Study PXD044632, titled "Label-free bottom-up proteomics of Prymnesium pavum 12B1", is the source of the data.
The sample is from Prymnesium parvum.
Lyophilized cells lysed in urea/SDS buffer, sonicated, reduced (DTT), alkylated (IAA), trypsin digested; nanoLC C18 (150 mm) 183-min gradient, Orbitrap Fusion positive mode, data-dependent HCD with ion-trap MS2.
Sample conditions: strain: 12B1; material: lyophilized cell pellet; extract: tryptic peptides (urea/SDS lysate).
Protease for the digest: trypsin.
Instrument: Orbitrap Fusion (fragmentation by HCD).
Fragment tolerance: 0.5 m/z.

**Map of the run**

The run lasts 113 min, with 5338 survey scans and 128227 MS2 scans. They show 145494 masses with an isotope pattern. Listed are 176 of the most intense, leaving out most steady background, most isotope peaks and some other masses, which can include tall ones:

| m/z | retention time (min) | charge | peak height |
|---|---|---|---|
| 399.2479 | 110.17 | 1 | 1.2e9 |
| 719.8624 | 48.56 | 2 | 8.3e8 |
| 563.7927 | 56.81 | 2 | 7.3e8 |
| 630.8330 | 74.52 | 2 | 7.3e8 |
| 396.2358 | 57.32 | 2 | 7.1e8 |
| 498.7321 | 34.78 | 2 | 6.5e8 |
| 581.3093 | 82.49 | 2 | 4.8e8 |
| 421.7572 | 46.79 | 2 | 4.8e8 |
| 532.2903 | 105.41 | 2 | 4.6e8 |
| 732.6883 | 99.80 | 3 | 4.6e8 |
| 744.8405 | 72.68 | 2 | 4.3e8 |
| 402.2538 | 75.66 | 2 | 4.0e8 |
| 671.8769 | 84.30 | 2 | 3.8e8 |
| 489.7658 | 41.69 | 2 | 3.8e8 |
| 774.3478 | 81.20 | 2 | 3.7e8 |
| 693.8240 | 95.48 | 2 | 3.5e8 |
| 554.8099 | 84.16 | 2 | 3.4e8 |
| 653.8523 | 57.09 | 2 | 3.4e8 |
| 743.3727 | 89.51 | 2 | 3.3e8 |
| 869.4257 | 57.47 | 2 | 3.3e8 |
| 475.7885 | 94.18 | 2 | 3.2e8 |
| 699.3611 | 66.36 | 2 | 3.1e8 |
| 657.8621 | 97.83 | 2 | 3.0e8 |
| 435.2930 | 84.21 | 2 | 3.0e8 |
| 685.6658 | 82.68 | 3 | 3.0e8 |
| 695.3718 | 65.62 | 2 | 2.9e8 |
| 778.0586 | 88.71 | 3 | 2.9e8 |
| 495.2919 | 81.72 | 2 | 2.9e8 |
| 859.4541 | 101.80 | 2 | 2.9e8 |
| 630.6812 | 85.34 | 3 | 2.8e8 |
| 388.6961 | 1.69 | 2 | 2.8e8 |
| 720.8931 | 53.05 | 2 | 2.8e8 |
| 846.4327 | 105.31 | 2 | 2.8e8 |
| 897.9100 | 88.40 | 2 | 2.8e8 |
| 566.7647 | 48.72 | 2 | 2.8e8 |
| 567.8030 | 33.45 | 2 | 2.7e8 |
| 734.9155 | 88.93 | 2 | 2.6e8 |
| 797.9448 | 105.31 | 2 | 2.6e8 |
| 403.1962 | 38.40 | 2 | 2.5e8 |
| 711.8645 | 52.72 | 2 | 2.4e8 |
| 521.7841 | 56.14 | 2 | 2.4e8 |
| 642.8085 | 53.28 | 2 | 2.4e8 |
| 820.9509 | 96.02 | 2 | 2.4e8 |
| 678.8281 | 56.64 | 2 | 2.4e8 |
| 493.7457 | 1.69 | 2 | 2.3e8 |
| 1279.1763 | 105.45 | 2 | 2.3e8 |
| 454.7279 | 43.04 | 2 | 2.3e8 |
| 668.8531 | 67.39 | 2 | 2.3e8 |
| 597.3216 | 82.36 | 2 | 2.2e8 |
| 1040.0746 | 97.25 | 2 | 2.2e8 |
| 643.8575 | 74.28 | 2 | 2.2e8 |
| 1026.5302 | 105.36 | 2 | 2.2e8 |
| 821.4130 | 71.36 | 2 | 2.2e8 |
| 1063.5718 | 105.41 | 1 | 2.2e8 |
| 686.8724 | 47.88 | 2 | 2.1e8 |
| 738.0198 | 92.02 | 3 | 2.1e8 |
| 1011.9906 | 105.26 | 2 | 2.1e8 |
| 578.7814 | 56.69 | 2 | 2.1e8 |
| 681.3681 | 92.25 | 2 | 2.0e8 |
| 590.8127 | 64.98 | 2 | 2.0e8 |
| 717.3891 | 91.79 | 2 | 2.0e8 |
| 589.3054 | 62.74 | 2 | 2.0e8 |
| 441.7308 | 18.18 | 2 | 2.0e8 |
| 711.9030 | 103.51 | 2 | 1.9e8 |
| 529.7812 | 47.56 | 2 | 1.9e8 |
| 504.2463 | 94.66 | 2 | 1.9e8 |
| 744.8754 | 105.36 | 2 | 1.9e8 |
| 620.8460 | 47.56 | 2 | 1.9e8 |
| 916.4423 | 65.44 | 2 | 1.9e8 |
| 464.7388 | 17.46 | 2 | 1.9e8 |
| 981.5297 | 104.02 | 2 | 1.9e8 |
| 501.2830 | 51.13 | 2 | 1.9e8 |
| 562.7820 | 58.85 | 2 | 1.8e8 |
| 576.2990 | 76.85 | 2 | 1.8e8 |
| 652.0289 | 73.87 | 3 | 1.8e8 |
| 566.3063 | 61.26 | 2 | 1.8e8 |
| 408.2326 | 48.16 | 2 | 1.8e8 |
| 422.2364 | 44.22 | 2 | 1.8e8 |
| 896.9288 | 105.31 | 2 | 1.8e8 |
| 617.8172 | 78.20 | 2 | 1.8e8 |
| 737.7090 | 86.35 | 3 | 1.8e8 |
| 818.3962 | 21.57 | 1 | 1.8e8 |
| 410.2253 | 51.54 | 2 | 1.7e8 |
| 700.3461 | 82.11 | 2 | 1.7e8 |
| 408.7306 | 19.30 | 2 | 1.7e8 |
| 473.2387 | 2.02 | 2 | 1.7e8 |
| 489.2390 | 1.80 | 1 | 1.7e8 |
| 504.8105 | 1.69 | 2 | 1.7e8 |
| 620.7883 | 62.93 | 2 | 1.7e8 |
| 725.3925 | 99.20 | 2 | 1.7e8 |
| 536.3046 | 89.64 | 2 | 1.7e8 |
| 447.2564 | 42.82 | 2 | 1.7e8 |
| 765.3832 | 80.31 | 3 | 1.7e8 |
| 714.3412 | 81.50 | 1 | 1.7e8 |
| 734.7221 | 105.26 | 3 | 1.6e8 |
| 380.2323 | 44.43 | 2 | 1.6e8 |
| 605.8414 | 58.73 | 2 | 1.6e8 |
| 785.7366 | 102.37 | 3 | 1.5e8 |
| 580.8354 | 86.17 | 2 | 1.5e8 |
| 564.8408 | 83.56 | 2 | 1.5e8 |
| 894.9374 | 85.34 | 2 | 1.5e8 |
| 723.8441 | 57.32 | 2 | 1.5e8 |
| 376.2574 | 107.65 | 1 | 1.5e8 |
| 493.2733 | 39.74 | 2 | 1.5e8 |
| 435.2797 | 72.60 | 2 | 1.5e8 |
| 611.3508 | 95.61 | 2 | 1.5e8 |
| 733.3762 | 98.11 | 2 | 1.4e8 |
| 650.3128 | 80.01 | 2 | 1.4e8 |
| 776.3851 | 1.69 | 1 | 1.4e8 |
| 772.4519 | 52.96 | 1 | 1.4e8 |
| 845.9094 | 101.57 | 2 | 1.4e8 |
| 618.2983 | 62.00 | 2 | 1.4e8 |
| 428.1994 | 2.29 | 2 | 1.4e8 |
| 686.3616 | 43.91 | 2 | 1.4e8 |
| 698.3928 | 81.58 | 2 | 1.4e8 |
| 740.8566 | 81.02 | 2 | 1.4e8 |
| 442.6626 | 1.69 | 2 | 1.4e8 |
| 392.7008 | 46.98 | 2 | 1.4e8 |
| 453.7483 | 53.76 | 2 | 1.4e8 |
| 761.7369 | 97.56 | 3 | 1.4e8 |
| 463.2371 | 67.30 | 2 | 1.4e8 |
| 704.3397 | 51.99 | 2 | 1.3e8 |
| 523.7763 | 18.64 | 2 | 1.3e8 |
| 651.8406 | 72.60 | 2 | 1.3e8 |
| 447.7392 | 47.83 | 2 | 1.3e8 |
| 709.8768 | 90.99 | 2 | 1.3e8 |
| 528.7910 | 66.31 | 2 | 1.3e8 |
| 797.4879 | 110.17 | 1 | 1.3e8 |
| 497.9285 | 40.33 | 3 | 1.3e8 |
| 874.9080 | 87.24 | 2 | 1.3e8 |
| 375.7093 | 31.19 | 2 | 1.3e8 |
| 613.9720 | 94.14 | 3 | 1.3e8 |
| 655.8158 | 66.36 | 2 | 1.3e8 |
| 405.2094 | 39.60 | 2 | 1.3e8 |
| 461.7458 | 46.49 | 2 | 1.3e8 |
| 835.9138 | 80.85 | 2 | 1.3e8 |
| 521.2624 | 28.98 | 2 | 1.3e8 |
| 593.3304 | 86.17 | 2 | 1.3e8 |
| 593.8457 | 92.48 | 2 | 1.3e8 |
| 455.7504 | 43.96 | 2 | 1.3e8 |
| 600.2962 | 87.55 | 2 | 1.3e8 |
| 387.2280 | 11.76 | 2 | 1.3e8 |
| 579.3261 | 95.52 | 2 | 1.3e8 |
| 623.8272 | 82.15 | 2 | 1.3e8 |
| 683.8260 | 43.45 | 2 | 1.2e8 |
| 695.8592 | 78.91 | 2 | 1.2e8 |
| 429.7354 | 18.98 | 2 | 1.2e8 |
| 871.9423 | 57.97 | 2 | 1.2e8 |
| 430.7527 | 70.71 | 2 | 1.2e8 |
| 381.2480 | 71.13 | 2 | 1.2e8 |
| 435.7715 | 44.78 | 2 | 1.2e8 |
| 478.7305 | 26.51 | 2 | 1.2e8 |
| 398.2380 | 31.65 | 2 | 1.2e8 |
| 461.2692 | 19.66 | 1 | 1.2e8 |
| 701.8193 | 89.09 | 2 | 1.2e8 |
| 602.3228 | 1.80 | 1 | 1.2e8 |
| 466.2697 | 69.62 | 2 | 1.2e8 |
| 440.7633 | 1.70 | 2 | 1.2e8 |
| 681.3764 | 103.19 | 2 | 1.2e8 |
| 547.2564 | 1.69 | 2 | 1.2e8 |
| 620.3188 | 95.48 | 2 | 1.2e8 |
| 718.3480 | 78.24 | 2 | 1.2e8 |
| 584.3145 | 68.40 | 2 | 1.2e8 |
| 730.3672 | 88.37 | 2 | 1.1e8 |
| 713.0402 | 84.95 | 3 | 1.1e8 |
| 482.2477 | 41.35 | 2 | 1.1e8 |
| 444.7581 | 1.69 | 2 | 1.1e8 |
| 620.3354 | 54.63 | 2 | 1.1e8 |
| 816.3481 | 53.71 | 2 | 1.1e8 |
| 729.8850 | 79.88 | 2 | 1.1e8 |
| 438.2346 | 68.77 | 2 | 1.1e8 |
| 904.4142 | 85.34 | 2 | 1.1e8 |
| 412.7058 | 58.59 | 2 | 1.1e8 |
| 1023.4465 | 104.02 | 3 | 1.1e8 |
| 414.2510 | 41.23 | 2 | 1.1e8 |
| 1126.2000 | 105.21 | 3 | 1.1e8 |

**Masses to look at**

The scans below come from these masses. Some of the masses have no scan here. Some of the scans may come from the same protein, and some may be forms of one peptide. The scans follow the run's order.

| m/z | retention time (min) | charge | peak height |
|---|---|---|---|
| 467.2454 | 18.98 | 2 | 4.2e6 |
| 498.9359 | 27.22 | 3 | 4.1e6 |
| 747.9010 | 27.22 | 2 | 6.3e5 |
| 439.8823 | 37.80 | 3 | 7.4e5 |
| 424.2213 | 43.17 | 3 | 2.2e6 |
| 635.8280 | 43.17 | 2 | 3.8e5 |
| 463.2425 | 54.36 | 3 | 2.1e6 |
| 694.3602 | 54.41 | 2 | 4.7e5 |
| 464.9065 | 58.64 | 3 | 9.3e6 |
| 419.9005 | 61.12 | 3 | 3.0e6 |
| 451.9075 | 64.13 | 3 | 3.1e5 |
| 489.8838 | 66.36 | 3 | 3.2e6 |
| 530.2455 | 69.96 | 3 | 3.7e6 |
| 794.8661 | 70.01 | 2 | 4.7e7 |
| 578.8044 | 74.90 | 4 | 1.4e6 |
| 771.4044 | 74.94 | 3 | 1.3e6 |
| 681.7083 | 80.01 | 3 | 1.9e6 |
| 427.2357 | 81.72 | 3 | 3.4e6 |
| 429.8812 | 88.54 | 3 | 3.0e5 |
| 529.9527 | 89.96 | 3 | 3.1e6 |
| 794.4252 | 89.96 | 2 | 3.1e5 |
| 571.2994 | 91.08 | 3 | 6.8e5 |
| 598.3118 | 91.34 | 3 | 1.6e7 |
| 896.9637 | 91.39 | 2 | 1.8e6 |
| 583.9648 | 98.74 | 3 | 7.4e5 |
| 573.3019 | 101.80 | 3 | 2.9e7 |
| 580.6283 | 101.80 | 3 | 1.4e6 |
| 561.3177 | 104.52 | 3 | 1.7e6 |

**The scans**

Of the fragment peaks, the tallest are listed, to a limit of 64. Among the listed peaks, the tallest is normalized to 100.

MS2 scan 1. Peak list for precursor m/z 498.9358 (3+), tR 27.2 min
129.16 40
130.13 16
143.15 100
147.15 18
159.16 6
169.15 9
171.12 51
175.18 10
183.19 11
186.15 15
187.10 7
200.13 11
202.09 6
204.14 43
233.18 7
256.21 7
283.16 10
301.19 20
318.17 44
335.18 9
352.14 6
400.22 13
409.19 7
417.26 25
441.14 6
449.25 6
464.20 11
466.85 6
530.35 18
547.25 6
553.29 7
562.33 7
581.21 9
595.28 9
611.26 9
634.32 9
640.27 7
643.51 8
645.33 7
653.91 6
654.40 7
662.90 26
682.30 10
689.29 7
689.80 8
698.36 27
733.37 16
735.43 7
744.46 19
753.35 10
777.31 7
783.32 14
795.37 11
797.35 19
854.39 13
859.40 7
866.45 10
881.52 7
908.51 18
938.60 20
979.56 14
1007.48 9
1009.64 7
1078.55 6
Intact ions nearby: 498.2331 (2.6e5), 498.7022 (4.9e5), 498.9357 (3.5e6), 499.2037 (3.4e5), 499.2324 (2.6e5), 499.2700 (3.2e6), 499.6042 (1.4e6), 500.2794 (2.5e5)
What each peak is:
y1	147.15
y2	204.14
y3	318.17
y4	417.26
y5	530.35
y6	643.51
y7	744.46
y8	881.52
y8++	441.14
y9	938.60
y10	1009.64
y11++	562.33
y13++	634.32
y14++	662.90
y15++	698.36
b2	171.12
b12	1078.55
y1-H2O	129.16
y2-H2O	186.15
y3-NH3	301.19
y4-NH3	400.22
y11-H2O++	553.29
y14-H2O++	653.91
b9-H2O	733.37
a2	143.15
a3	200.13
Peptide matches: {"VAGGSNAGHTIIVNGK": "high"}
From: Adenylosuccinate synthetase (AB1Y20_022630, A0AB34JHJ6)

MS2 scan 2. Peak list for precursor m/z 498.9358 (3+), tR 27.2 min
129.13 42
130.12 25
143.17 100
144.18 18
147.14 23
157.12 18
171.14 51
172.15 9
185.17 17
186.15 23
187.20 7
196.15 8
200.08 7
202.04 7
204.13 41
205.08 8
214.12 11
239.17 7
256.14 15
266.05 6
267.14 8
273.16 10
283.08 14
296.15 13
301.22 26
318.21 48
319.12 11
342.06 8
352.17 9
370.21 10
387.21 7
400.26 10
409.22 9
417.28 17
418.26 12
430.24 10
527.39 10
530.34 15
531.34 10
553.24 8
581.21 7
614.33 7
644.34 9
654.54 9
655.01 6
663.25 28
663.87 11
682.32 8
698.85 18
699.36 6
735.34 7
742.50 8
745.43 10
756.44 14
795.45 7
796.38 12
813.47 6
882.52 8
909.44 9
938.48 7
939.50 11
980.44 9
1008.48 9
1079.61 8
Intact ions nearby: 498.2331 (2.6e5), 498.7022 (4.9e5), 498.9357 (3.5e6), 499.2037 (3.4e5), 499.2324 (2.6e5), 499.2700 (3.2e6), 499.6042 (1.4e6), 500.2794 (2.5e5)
The same precursor as scan 1 and at about the same time. The peaks in common include scan 1's b2, y1, y2, y3, y4, y5, y9 and y15++.
What each peak is:
y1	147.14
y2	204.13
y3	318.21
y4	417.28
y5	530.34
y9	938.48
y15++	698.85
b2	171.14
b8	614.33
y1-H2O	129.13
y2-H2O	186.15
y3-NH3	301.22
y4-NH3	400.26
b4-H2O	267.14
a2	143.17
a3	200.08
Peptide matches: {"VAGGSNAGHTIIVNGK": "high"}
From: Adenylosuccinate synthetase (AB1Y20_022630, A0AB34JHJ6)

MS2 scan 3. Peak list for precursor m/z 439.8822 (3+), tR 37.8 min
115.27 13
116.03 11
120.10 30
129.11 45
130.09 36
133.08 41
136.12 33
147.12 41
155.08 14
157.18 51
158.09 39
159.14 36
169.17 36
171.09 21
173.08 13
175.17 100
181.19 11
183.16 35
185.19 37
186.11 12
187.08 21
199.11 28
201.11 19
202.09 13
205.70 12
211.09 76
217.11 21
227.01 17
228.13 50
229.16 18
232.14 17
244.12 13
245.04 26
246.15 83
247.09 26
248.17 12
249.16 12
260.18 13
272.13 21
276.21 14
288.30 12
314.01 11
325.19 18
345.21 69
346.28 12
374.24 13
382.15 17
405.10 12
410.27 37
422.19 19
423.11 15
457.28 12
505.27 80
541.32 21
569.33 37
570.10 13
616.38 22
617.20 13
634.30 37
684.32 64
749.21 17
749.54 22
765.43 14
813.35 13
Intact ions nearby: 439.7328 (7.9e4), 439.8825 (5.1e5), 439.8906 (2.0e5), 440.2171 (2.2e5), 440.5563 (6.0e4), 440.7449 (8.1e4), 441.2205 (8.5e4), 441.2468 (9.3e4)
What each peak is:
y1	175.17
y2	246.15
y3	345.21
y3++	173.08
y4	505.27
y5	634.30
b2	228.13
b3	325.19
b5	569.33
b6	684.32
b7	813.35
y1-H2O	157.18
b5-H2O++	276.21
Peptide matches: {"ARPLMDEC[Carbamidomethyl]VAR": "high"}
From: ABM domain-containing protein (AB1Y20_012201, A0AB34IP40)

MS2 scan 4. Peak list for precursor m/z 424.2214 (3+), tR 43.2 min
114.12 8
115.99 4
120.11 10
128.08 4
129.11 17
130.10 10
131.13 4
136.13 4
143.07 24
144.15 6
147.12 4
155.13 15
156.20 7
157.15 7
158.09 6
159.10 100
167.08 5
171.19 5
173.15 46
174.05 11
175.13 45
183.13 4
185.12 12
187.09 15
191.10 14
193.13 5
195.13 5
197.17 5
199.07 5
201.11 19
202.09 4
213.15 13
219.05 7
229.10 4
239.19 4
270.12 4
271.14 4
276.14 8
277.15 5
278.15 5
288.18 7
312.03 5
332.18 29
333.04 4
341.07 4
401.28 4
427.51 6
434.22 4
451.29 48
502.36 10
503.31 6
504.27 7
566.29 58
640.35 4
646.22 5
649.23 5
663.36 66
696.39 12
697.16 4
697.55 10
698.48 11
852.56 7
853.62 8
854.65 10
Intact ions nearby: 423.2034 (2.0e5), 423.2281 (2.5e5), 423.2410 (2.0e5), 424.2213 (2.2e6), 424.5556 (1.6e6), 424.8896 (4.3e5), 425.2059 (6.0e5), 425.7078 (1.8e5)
What each peak is:
y1	175.13
y4	502.36
y6	696.39
y8	852.56
b2	201.11
b2-H2O	183.13
a2	173.15
Peptide matches: {"AESMGVGHTIIR": "high"}
From: Uncharacterized protein (AB1Y20_001363, A0AB34KCC6)

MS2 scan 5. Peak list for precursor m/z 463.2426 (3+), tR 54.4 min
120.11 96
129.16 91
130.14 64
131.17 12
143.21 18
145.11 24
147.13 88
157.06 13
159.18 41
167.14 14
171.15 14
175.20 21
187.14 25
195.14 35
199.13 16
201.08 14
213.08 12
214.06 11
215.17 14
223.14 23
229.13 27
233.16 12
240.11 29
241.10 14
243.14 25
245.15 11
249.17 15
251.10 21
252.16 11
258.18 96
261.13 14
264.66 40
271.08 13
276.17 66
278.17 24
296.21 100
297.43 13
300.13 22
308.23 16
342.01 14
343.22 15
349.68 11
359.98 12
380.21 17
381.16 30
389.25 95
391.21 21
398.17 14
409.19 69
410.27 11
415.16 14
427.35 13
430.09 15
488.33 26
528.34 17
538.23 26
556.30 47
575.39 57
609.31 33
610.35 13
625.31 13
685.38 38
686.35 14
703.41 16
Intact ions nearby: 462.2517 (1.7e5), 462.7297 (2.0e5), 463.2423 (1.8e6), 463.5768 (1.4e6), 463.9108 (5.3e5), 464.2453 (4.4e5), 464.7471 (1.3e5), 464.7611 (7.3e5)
What each peak is:
y1	147.13
y2	276.17
y3	389.25
y3++	195.14
y4	488.33
y5	575.39
y6	703.41
b2	159.18
b3	296.21
b4	409.19
b5	556.30
b6	685.38
y1-H2O	129.16
b3-H2O	278.17
b4-H2O	391.21
a5	528.34
b6++ or y6-H2O++	343.22
F immonium	120.11
b4 M+1	410.27
b6 M+1	686.35
Peptide matches: {"TGHLFEQSVIEK": "high"}
From: Pre-mRNA-processing factor 19 (AB1Y20_015651, A0AB34K155)

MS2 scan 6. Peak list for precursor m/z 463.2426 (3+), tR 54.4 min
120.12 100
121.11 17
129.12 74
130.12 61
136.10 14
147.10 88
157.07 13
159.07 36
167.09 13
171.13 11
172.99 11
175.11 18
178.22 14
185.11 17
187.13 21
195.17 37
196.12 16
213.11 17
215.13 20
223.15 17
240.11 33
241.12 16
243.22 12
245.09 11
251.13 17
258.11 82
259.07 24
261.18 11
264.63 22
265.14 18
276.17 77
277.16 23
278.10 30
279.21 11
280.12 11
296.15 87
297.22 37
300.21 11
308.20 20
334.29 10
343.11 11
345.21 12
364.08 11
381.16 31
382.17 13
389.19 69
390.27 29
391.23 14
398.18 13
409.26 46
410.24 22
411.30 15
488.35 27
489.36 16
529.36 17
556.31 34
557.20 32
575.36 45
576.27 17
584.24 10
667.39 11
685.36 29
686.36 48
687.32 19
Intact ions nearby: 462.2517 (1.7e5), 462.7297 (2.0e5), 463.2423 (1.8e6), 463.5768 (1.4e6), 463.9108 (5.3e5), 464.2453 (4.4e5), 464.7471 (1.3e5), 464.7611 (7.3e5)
Same precursor as scan 5 and at about the same time. Recurring here: scan 5's b5, b6, y1, y2, y3, y3++, y4 and y5.
What each peak is:
y1	147.10
y2	276.17
y3	389.19
y3++	195.17
y4	488.35
y5	575.36
b2	159.07
b3	296.15
b4	409.26
b5	556.31
b6	685.36
y1-H2O	129.12
b3-H2O	278.10
F immonium	120.12
y5 M+1	576.27
Peptide matches: {"TGHLFEQSVIEK": "high"}
From: Pre-mRNA-processing factor 19 (AB1Y20_015651, A0AB34K155)

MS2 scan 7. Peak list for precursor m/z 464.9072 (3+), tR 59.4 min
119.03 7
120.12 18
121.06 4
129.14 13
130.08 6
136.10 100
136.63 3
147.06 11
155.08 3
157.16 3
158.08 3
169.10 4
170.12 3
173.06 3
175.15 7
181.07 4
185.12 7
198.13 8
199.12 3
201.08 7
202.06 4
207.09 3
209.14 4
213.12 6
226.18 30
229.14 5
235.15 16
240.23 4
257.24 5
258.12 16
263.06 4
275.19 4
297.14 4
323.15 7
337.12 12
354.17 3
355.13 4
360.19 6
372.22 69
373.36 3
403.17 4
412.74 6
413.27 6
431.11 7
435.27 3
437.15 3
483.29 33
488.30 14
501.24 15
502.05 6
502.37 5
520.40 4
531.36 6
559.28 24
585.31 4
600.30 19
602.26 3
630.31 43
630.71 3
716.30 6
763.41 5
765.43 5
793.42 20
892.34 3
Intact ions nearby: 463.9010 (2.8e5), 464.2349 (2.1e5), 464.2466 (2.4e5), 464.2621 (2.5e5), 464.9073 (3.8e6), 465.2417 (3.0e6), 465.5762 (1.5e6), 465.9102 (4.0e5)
What each peak is:
y1	147.06
y2	275.19
y3	372.22
y4	501.24
y5	600.30
y6	763.41
b2	226.18
b4	488.30
b5	559.28
b6	630.31
b7	793.42
y1-H2O	129.14
y2-NH3	258.12
y3-H2O	354.17
y4-H2O	483.29
b2-NH3	209.14
b3-H2O	323.15
a2	198.13
F immonium	120.12
Y immonium	136.10
y3 M+1	373.36
y4 M+1	502.05
Peptide matches: {"KPDFAAYVEPQK": "high"}
From: Phosphoribulokinase, chloroplastic (PRK, Q24LS8)

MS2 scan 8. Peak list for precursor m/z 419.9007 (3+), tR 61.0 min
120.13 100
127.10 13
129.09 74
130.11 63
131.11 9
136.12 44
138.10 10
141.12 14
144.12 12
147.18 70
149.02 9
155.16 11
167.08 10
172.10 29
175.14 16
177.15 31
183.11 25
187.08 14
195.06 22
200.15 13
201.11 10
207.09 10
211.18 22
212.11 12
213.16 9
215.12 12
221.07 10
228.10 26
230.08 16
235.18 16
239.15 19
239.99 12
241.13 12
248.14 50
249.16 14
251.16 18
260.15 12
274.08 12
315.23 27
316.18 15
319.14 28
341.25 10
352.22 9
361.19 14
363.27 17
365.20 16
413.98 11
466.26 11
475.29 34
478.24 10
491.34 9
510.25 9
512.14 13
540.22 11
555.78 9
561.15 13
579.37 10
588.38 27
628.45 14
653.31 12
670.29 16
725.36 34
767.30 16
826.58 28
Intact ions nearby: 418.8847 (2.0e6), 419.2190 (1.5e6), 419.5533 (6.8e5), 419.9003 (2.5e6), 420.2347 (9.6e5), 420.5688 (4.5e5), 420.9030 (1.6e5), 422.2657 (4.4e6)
What each peak is:
y1	147.18
y2	248.14
y3	361.19
y4	475.29
y5	588.38
y6	725.36
y6++	363.27
b2	228.10
b6	670.29
y1-H2O	129.09
a2	200.15
F immonium	120.13
Peptide matches: {"INGFTHLNLTK": "high"}
From: Adenylosuccinate synthetase (AB1Y20_022630, A0AB34JHJ6)

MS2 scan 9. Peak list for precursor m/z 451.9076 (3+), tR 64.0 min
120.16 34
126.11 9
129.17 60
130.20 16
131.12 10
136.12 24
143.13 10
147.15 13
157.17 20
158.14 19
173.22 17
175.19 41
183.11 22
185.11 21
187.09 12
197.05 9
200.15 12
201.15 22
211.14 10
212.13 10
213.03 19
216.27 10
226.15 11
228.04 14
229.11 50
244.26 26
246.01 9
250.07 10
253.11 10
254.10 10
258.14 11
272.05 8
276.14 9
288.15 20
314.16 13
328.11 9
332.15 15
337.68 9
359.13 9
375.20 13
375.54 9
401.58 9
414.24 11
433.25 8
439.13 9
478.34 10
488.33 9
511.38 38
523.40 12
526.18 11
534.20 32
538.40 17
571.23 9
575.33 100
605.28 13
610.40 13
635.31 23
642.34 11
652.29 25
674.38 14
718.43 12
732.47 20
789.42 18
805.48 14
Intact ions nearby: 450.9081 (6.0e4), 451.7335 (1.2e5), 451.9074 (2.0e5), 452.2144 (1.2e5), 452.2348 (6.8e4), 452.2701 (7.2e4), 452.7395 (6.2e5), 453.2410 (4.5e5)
What each peak is:
y1	175.19
y2	288.15
y4	538.40
y5	652.29
b2	228.04
b5	605.28
b9++	534.20
b2-NH3	211.14
a2	200.15
y3 or b3	375.20
F immonium	120.16
Y immonium	136.12
Peptide matches: {"VKFETPNYSLR": "high"}
From: Uncharacterized protein (AB1Y20_004063, A0AB34J733)

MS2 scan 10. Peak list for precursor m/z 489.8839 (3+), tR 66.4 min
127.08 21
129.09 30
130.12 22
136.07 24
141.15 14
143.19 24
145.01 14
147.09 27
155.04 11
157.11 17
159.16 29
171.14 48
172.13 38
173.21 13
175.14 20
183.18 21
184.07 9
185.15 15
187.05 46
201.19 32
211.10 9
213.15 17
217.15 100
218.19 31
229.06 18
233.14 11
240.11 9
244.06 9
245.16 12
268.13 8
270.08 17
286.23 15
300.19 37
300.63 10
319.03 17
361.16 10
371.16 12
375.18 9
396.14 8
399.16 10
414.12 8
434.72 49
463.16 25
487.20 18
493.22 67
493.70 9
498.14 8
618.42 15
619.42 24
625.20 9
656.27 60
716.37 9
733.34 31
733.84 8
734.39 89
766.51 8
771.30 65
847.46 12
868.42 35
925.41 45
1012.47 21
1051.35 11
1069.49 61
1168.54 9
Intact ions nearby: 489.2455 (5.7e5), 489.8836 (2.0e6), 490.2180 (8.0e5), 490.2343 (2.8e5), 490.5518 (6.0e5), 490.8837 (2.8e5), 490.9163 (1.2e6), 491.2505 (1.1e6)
What each peak is: none made
Peptide matches: unidentified

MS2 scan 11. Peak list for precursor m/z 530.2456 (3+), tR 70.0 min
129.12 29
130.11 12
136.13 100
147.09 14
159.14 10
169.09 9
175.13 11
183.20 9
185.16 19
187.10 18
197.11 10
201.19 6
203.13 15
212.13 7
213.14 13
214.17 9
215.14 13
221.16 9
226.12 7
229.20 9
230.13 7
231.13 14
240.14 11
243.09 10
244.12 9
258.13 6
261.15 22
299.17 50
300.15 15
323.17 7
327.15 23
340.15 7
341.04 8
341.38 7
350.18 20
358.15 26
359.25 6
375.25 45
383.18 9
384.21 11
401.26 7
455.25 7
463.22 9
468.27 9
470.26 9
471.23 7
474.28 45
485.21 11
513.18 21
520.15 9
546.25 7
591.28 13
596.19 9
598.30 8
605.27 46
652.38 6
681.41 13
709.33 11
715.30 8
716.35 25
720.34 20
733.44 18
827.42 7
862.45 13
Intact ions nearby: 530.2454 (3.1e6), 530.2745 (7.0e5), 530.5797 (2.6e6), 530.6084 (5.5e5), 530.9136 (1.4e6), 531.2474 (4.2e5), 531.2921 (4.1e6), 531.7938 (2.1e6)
What each peak is:
y1	147.09
y2	261.15
y3	375.25
y4	474.28
y5	605.27
y6	733.44
y7	862.45
b2	327.15
b3	384.21
b4	513.18
y1-H2O	129.12
y6-NH3	716.35
b6-H2O	709.33
a2	299.17
a4	485.21
a5	598.30
Y immonium	136.13
Peptide matches: {"YYGELTEQMVNNK": "high"}
From: Phosphoribulokinase, chloroplastic (PRK, Q24LS8)

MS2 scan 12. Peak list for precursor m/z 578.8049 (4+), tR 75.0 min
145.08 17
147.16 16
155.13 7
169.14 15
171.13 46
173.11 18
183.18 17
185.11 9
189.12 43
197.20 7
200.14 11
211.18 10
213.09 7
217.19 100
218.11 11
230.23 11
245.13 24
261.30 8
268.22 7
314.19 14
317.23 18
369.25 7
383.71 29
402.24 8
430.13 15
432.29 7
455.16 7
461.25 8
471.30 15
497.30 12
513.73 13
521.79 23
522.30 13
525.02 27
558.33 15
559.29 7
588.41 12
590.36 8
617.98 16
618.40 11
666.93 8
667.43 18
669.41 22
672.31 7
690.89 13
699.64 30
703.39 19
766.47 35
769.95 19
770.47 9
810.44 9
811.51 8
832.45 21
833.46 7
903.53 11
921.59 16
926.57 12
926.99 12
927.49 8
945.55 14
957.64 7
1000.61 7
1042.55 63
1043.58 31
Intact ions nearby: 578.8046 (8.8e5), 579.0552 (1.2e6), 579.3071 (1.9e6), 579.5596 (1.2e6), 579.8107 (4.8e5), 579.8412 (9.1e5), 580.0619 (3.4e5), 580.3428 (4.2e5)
What each peak is:
y1	147.16
y3	317.23
y4	432.29
y6	588.41
y7	703.39
y8	832.45
y9	945.55
y10	1042.55
y15++	769.95
y19++	926.57
y21+++	699.64
b2	217.19
b3	314.19
b4	461.25
a2	189.12
y8 M+1	833.46
y10 M+1	1043.58
Peptide matches: {"TDPFGGAKPVATKPIEDGVDGLK": "high"}
From: Uncharacterized protein (AB1Y20_008353, A0AB34IQU1)

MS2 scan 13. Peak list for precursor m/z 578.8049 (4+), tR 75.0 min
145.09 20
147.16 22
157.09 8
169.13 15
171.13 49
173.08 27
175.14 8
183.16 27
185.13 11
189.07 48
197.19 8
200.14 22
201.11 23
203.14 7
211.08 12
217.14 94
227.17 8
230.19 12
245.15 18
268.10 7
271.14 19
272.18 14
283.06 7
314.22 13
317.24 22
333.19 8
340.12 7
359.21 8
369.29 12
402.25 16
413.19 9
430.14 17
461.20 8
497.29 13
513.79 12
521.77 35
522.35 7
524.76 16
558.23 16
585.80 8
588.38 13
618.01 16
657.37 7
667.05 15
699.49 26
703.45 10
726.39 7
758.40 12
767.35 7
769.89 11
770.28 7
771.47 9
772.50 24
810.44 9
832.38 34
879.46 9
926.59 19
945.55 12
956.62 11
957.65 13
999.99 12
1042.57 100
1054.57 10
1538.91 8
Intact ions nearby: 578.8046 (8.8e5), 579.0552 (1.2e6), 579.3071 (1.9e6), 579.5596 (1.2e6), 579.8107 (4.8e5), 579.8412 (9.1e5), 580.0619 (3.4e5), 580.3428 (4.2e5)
The same precursor as scan 12 and at about the same time. The peaks in common include scan 12's y6, y7, y8, y9, y10, y15++, y19++ and y21+++.
What each peak is:
y1	147.16
y3	317.24
y6	588.38
y7	703.45
y8	832.38
y9	945.55
y10	1042.57
y11++	585.80
y15	1538.91
y15++	769.89
y15+++	513.79
y19++	926.59
y19+++	618.01
y20++	999.99
y20+++	667.05
y21+++	699.49
b2	217.14
b3	314.22
b4	461.20
a2	189.07
Peptide matches: {"TDPFGGAKPVATKPIEDGVDGLK": "high"}
From: Uncharacterized protein (AB1Y20_008353, A0AB34IQU1)

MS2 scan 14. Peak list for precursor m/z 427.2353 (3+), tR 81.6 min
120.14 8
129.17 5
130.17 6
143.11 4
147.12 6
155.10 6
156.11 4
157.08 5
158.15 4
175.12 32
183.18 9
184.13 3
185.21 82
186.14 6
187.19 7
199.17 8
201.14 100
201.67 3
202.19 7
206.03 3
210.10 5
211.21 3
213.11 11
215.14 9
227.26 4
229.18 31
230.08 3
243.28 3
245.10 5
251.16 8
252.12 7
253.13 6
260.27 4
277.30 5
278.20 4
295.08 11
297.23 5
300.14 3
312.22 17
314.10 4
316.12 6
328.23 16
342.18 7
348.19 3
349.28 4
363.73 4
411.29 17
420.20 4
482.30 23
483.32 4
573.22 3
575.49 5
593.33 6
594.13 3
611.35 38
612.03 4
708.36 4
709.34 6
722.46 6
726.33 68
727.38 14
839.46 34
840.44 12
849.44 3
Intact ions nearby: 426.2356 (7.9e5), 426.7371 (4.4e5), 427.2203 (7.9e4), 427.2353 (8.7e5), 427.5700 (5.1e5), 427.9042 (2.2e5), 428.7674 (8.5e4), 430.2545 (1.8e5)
What each peak is:
y1	175.12
y2	312.22
y3	411.29
y4	482.30
y5	611.35
y6	726.33
y6++	363.73
y7	839.46
y7++	420.20
b2	213.11
b3	328.23
y2-NH3	295.08
a2	185.21
y4 M+1	483.32
y6 M+1	727.38
y7 M+1	840.44
Peptide matches: {"LVDLLDEAVHR": "high"}
From: arginine--tRNA ligase (AB1Y20_016477, A0AB34IFZ3)

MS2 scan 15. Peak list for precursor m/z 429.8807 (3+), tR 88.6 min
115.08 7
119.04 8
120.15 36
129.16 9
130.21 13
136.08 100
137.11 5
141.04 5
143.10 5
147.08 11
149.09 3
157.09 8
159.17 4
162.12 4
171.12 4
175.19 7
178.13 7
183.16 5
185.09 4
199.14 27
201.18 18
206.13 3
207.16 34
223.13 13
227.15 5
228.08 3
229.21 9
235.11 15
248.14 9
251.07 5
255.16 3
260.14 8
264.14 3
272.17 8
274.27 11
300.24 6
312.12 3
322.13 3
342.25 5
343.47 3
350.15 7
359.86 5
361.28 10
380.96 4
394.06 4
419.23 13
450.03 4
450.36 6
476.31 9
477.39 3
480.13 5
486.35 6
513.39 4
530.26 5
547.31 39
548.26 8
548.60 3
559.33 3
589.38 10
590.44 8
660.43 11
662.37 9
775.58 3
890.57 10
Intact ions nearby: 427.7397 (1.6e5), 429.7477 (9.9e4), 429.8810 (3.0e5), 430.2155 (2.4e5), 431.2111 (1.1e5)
What each peak is:
y1	147.08
y3	450.36
y4	547.31
y4++	274.27
y5	662.37
y6	775.58
y7	890.57
b2	251.07
y1-H2O	129.16
y1-NH3	130.21
y4-NH3	530.26
a2	223.13
F immonium	120.15
Y immonium	136.08
y4 M+1	548.26
Peptide matches: {"YSFDIDPFRK": "high"}
From: 3-isopropylmalate dehydratase (AB1Y20_018241, A0AB34JRF4)

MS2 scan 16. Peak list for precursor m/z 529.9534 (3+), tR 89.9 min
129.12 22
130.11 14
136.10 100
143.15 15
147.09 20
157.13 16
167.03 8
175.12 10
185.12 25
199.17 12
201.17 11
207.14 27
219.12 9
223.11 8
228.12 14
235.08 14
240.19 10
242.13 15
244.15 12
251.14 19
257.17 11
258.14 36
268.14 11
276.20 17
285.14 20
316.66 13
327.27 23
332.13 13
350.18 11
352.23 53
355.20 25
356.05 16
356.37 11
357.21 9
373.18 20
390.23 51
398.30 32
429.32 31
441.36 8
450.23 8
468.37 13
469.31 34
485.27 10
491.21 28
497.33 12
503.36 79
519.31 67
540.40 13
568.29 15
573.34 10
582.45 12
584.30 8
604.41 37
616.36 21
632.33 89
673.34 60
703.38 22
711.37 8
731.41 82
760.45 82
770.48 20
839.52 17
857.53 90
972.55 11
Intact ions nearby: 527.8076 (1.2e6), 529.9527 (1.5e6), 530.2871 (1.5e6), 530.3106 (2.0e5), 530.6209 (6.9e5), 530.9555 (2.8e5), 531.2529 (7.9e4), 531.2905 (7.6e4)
What each peak is:
y1	147.09
y2	276.20
y3	390.23
y4	503.36
y5	616.36
y6	673.34
y7	760.45
y8	857.53
y8++	429.32
b2	235.08
b4	519.31
b5	632.33
b5++	316.66
b6	731.41
b9	972.55
y1-H2O	129.12
y2-H2O	258.14
y3-NH3	373.18
y4-H2O	485.27
y8-H2O	839.52
a2	207.14
a6	703.38
Y immonium	136.10
Peptide matches: {"YAFHLVPSGILNEK": "high"}
From: Adenylosuccinate synthetase (AB1Y20_022630, A0AB34JHJ6)

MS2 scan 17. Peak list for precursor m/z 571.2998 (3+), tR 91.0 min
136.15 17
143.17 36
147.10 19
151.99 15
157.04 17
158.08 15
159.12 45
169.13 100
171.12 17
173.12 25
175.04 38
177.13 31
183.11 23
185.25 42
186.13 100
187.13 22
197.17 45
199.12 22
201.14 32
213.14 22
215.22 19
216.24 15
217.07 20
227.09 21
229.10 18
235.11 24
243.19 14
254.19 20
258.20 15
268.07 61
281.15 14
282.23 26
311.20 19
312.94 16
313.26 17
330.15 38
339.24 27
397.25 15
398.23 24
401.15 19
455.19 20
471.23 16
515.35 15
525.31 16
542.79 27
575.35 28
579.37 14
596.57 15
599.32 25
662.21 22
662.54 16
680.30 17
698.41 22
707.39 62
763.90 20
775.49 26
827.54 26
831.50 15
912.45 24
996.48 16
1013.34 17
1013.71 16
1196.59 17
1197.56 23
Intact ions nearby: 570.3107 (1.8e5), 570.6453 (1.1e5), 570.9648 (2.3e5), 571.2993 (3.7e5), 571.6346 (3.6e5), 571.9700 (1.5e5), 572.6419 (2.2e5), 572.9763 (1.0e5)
What each peak is:
y1	175.04
y5	575.35
y6	662.21
y7	775.49
y8	912.45
y9	1013.34
y10++	542.79
y11	1197.56
y11++	599.32
y13++	707.39
y14++	763.90
b2	186.13
b5	515.35
b8++	401.15
y1-H2O	157.04
b2-NH3	169.13
b3-H2O	281.15
b3-NH3	282.23
Peptide matches: {"GQLSELATHLSALSER": "high"}
From: TRPM SLOG domain-containing protein (AB1Y20_002054, A0AB34J7U3)

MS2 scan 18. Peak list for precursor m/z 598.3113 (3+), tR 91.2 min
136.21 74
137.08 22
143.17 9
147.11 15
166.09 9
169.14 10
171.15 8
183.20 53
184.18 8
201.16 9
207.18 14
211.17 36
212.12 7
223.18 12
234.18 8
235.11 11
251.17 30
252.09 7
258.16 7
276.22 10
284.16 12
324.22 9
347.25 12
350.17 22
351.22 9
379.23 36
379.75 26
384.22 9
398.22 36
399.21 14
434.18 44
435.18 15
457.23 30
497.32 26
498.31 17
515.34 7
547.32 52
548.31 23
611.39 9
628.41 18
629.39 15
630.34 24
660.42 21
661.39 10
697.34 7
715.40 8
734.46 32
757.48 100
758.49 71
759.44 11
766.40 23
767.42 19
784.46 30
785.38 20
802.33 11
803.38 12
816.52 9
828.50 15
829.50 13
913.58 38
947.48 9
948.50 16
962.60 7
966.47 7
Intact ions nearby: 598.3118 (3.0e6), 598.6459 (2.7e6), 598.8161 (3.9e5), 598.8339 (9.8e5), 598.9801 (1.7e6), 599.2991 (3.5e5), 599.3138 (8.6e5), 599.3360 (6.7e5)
What each peak is:
y1	147.11
y2	276.22
y3	347.25
y4	434.18
y5	547.32
y6	660.42
y7	757.48
y7++	379.23
y8	828.50
b2	251.17
b3	398.22
b4	497.32
b5	628.41
b6	715.40
b7	802.33
y2-H2O	258.16
b2-NH3	234.18
b6-H2O	697.34
b7-H2O	784.46
b8-H2O	947.48
a2	223.18
Y immonium	136.21
b3 M+1	399.21
y4 M+1	435.18
y5 M+1	548.31
y6 M+1	661.39
b7-H2O M+1	785.38
Peptide matches: {"IHFVMSSYAPIISAEK": "high"}
From: Tubulin alpha chain (AB1Y20_015867, A0AB34K1P5)

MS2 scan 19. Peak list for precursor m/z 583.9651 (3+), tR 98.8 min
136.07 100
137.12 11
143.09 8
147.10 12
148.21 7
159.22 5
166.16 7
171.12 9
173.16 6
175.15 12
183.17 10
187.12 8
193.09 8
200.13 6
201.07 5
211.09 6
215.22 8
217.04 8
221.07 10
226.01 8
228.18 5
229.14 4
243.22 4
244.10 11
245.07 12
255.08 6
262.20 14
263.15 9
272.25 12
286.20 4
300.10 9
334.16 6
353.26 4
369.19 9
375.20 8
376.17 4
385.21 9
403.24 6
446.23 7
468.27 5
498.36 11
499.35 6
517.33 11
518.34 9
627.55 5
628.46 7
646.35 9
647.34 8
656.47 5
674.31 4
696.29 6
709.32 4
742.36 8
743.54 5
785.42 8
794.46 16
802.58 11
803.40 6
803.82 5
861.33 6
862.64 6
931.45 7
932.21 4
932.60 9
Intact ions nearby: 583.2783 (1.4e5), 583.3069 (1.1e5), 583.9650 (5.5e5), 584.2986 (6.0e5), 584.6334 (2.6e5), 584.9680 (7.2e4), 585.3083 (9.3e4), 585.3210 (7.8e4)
What each peak is:
y1	147.10
y2	262.20
y3	375.20
y4	446.23
y5	517.33
y6	646.35
y9	931.45
b2	221.07
b3	334.16
y2-H2O	244.10
y2-NH3	245.07
a2	193.09
b15++ or y8	802.58
Y immonium	136.07
Peptide matches: {"YGLEDKLEGVEAALDK": "high"}
From: ARMET C-terminal domain-containing protein (AB1Y20_011769, A0AB34IID2)

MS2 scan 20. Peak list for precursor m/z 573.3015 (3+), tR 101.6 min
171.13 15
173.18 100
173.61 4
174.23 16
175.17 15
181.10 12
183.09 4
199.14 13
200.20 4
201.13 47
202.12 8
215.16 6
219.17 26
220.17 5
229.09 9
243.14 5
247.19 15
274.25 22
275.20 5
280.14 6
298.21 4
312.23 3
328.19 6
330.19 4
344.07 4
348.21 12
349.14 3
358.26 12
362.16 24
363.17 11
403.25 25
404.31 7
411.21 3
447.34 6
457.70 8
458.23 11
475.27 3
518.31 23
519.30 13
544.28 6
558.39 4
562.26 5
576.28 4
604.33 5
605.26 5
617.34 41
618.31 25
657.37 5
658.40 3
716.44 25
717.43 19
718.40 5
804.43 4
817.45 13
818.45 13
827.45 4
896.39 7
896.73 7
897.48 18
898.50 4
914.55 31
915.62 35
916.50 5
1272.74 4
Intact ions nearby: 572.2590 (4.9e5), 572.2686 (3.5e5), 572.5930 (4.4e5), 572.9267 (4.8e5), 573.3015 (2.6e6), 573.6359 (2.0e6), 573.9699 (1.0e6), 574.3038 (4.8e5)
What each peak is:
y1	175.17
y2	274.25
y3	403.25
y4	518.31
y5	617.34
y6	716.44
y7	817.45
y8	914.55
y8++	458.23
b2	201.13
b3	348.21
b4	447.34
b5	562.26
b7	804.43
y8-NH3	897.48
b2-H2O	183.09
b3-H2O	330.19
b5-H2O	544.28
b6-H2O	657.37
a2	173.18
y3 M+1	404.31
y8-NH3 M+1	898.50
Peptide matches: {"TVFVDLEPTVVDEVR": "high"}
From: Tubulin alpha chain (AB1Y20_015867, A0AB34K1P5)

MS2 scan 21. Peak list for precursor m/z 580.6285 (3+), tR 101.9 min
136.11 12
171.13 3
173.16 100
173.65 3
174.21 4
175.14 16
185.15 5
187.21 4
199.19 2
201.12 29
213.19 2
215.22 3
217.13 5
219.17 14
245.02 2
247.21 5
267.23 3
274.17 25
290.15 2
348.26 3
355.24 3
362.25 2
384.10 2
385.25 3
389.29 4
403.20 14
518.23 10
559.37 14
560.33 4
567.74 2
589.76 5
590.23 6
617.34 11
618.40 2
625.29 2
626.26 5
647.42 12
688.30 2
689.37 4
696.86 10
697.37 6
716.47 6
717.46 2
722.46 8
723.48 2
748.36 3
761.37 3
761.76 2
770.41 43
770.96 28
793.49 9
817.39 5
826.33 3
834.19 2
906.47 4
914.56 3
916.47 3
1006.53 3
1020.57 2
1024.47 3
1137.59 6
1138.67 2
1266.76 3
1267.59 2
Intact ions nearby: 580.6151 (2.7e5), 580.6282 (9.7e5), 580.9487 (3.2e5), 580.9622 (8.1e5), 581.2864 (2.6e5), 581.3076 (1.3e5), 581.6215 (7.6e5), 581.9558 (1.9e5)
Compared with scan 20, the neutral mass is about 21.98 Da heavier. Recurring here: that scan's y1, y2, y3, y4, y5, y6, y7 and y8. Moved by the same mass: that scan's b7 to 826.33.
What each peak is:
y1	175.14
y2	274.17
y3	403.20
y4	518.23
y5	617.34
y6	716.47
y7	817.39
y8	914.56
y10++	589.76
y11++	647.42
y12++	696.86
y13++	770.41
b2	201.12
b3	348.26
b7	826.33
b9	1024.47
y3-H2O	385.25
a2	173.16
y5 M+1	618.40
y6 M+1	717.46
Peptide matches: {"TVFVDLEPTVVDEVR and a sodium ion in place of a proton (+21.982 Da), position not fixed by the fragments": "fairly high"}
From: Tubulin alpha chain (AB1Y20_015867, A0AB34K1P5)

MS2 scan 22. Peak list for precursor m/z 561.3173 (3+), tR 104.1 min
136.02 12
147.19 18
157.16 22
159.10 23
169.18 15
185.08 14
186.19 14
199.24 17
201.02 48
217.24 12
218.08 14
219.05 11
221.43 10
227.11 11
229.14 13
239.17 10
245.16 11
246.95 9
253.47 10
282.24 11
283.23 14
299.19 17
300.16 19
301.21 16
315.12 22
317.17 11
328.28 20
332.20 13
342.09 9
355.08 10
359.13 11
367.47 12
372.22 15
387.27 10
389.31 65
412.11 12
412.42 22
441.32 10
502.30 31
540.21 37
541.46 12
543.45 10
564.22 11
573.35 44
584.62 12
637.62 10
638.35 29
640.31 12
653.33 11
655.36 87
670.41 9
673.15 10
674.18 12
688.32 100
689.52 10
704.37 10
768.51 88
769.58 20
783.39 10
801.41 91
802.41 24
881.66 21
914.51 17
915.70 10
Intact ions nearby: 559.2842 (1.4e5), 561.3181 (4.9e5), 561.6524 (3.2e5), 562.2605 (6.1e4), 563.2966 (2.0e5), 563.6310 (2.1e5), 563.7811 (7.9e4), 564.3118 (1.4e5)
What each peak is:
y1	147.19
y2	218.08
y3	332.20
y4	389.31
y5	502.30
y6	573.35
y7	688.32
y8	801.41
y9	914.51
b2	229.14
b6	655.36
b6++	328.28
b8	881.66
b8++	441.32
y4-NH3	372.22
y7-H2O	670.41
a2	201.02
b6-NH3 or b12-H2O++	638.35
b7 or b15++	768.51
y7 M+1	689.52
y8 M+1	802.41
y9 M+1	915.70
Peptide matches: {"DIKPSNILLDALGNAK": "high"}
From: Protein kinase domain-containing protein (AB1Y20_017186, A0AB34IAC3)

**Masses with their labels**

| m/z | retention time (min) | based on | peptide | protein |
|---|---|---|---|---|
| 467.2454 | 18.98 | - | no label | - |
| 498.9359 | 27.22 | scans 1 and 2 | VAGGSNAGHTIIVNGK | Adenylosuccinate synthetase (A0AB34JHJ6) |
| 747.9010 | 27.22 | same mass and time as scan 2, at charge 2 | VAGGSNAGHTIIVNGK | Adenylosuccinate synthetase (A0AB34JHJ6) |
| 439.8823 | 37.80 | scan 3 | ARPLMDEC[Carbamidomethyl]VAR | ABM domain-containing protein (A0AB34IP40) |
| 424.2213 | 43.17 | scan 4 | AESMGVGHTIIR | Uncharacterized protein (A0AB34KCC6) |
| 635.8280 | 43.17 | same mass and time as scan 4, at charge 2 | AESMGVGHTIIR | Uncharacterized protein (A0AB34KCC6) |
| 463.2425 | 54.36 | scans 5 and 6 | TGHLFEQSVIEK | Pre-mRNA-processing factor 19 (A0AB34K155) |
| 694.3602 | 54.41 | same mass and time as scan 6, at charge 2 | TGHLFEQSVIEK | Pre-mRNA-processing factor 19 (A0AB34K155) |
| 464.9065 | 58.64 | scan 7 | KPDFAAYVEPQK | PRK |
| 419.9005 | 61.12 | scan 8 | INGFTHLNLTK | Adenylosuccinate synthetase (A0AB34JHJ6) |
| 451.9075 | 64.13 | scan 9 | VKFETPNYSLR | Uncharacterized protein (A0AB34J733) |
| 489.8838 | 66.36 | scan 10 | no label | - |
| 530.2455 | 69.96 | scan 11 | YYGELTEQMVNNK | PRK |
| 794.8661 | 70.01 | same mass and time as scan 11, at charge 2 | YYGELTEQMVNNK | PRK |
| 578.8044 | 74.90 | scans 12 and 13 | TDPFGGAKPVATKPIEDGVDGLK | Uncharacterized protein (A0AB34IQU1) |
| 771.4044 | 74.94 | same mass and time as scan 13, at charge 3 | TDPFGGAKPVATKPIEDGVDGLK | Uncharacterized protein (A0AB34IQU1) |
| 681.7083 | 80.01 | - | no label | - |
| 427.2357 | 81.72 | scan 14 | LVDLLDEAVHR | arginine--tRNA ligase (A0AB34IFZ3) |
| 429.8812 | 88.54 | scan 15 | YSFDIDPFRK | 3-isopropylmalate dehydratase (A0AB34JRF4) |
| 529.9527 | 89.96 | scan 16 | YAFHLVPSGILNEK | Adenylosuccinate synthetase (A0AB34JHJ6) |
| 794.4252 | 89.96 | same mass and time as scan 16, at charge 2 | YAFHLVPSGILNEK | Adenylosuccinate synthetase (A0AB34JHJ6) |
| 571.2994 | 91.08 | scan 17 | GQLSELATHLSALSER | TRPM SLOG domain-containing protein (A0AB34J7U3) |
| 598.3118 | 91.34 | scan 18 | IHFVMSSYAPIISAEK | Tubulin alpha chain (A0AB34K1P5) |
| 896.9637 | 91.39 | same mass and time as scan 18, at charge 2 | IHFVMSSYAPIISAEK | Tubulin alpha chain (A0AB34K1P5) |
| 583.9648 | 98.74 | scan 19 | YGLEDKLEGVEAALDK | ARMET C-terminal domain-containing protein (A0AB34IID2) |
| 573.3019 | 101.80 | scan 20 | TVFVDLEPTVVDEVR | Tubulin alpha chain (A0AB34K1P5) |
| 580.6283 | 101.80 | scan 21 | TVFVDLEPTVVDEVR and a sodium ion in place of a proton (+21.982 Da), position not fixed by the fragments | Tubulin alpha chain (A0AB34K1P5) |
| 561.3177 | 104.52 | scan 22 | DIKPSNILLDALGNAK | Protein kinase domain-containing protein (A0AB34IAC3) |

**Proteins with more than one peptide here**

- Scans 1, 2, 8 and 16: 3 peptides of Adenylosuccinate synthetase (AB1Y20_022630, A0AB34JHJ6). These scans cover residues 92-107, 109-122 and 379-389 of its 482 residues.
- Scans 7 and 11: 2 peptides of Phosphoribulokinase, chloroplastic (PRK, Q24LS8). These scans cover residues 214-225 and 332-344 of its 373 residues.
- Scans 18, 20 and 21: 2 peptides of Tubulin alpha chain (AB1Y20_015867, A0AB34K1P5). These scans cover residues 120-134 and 320-335 of its 506 residues.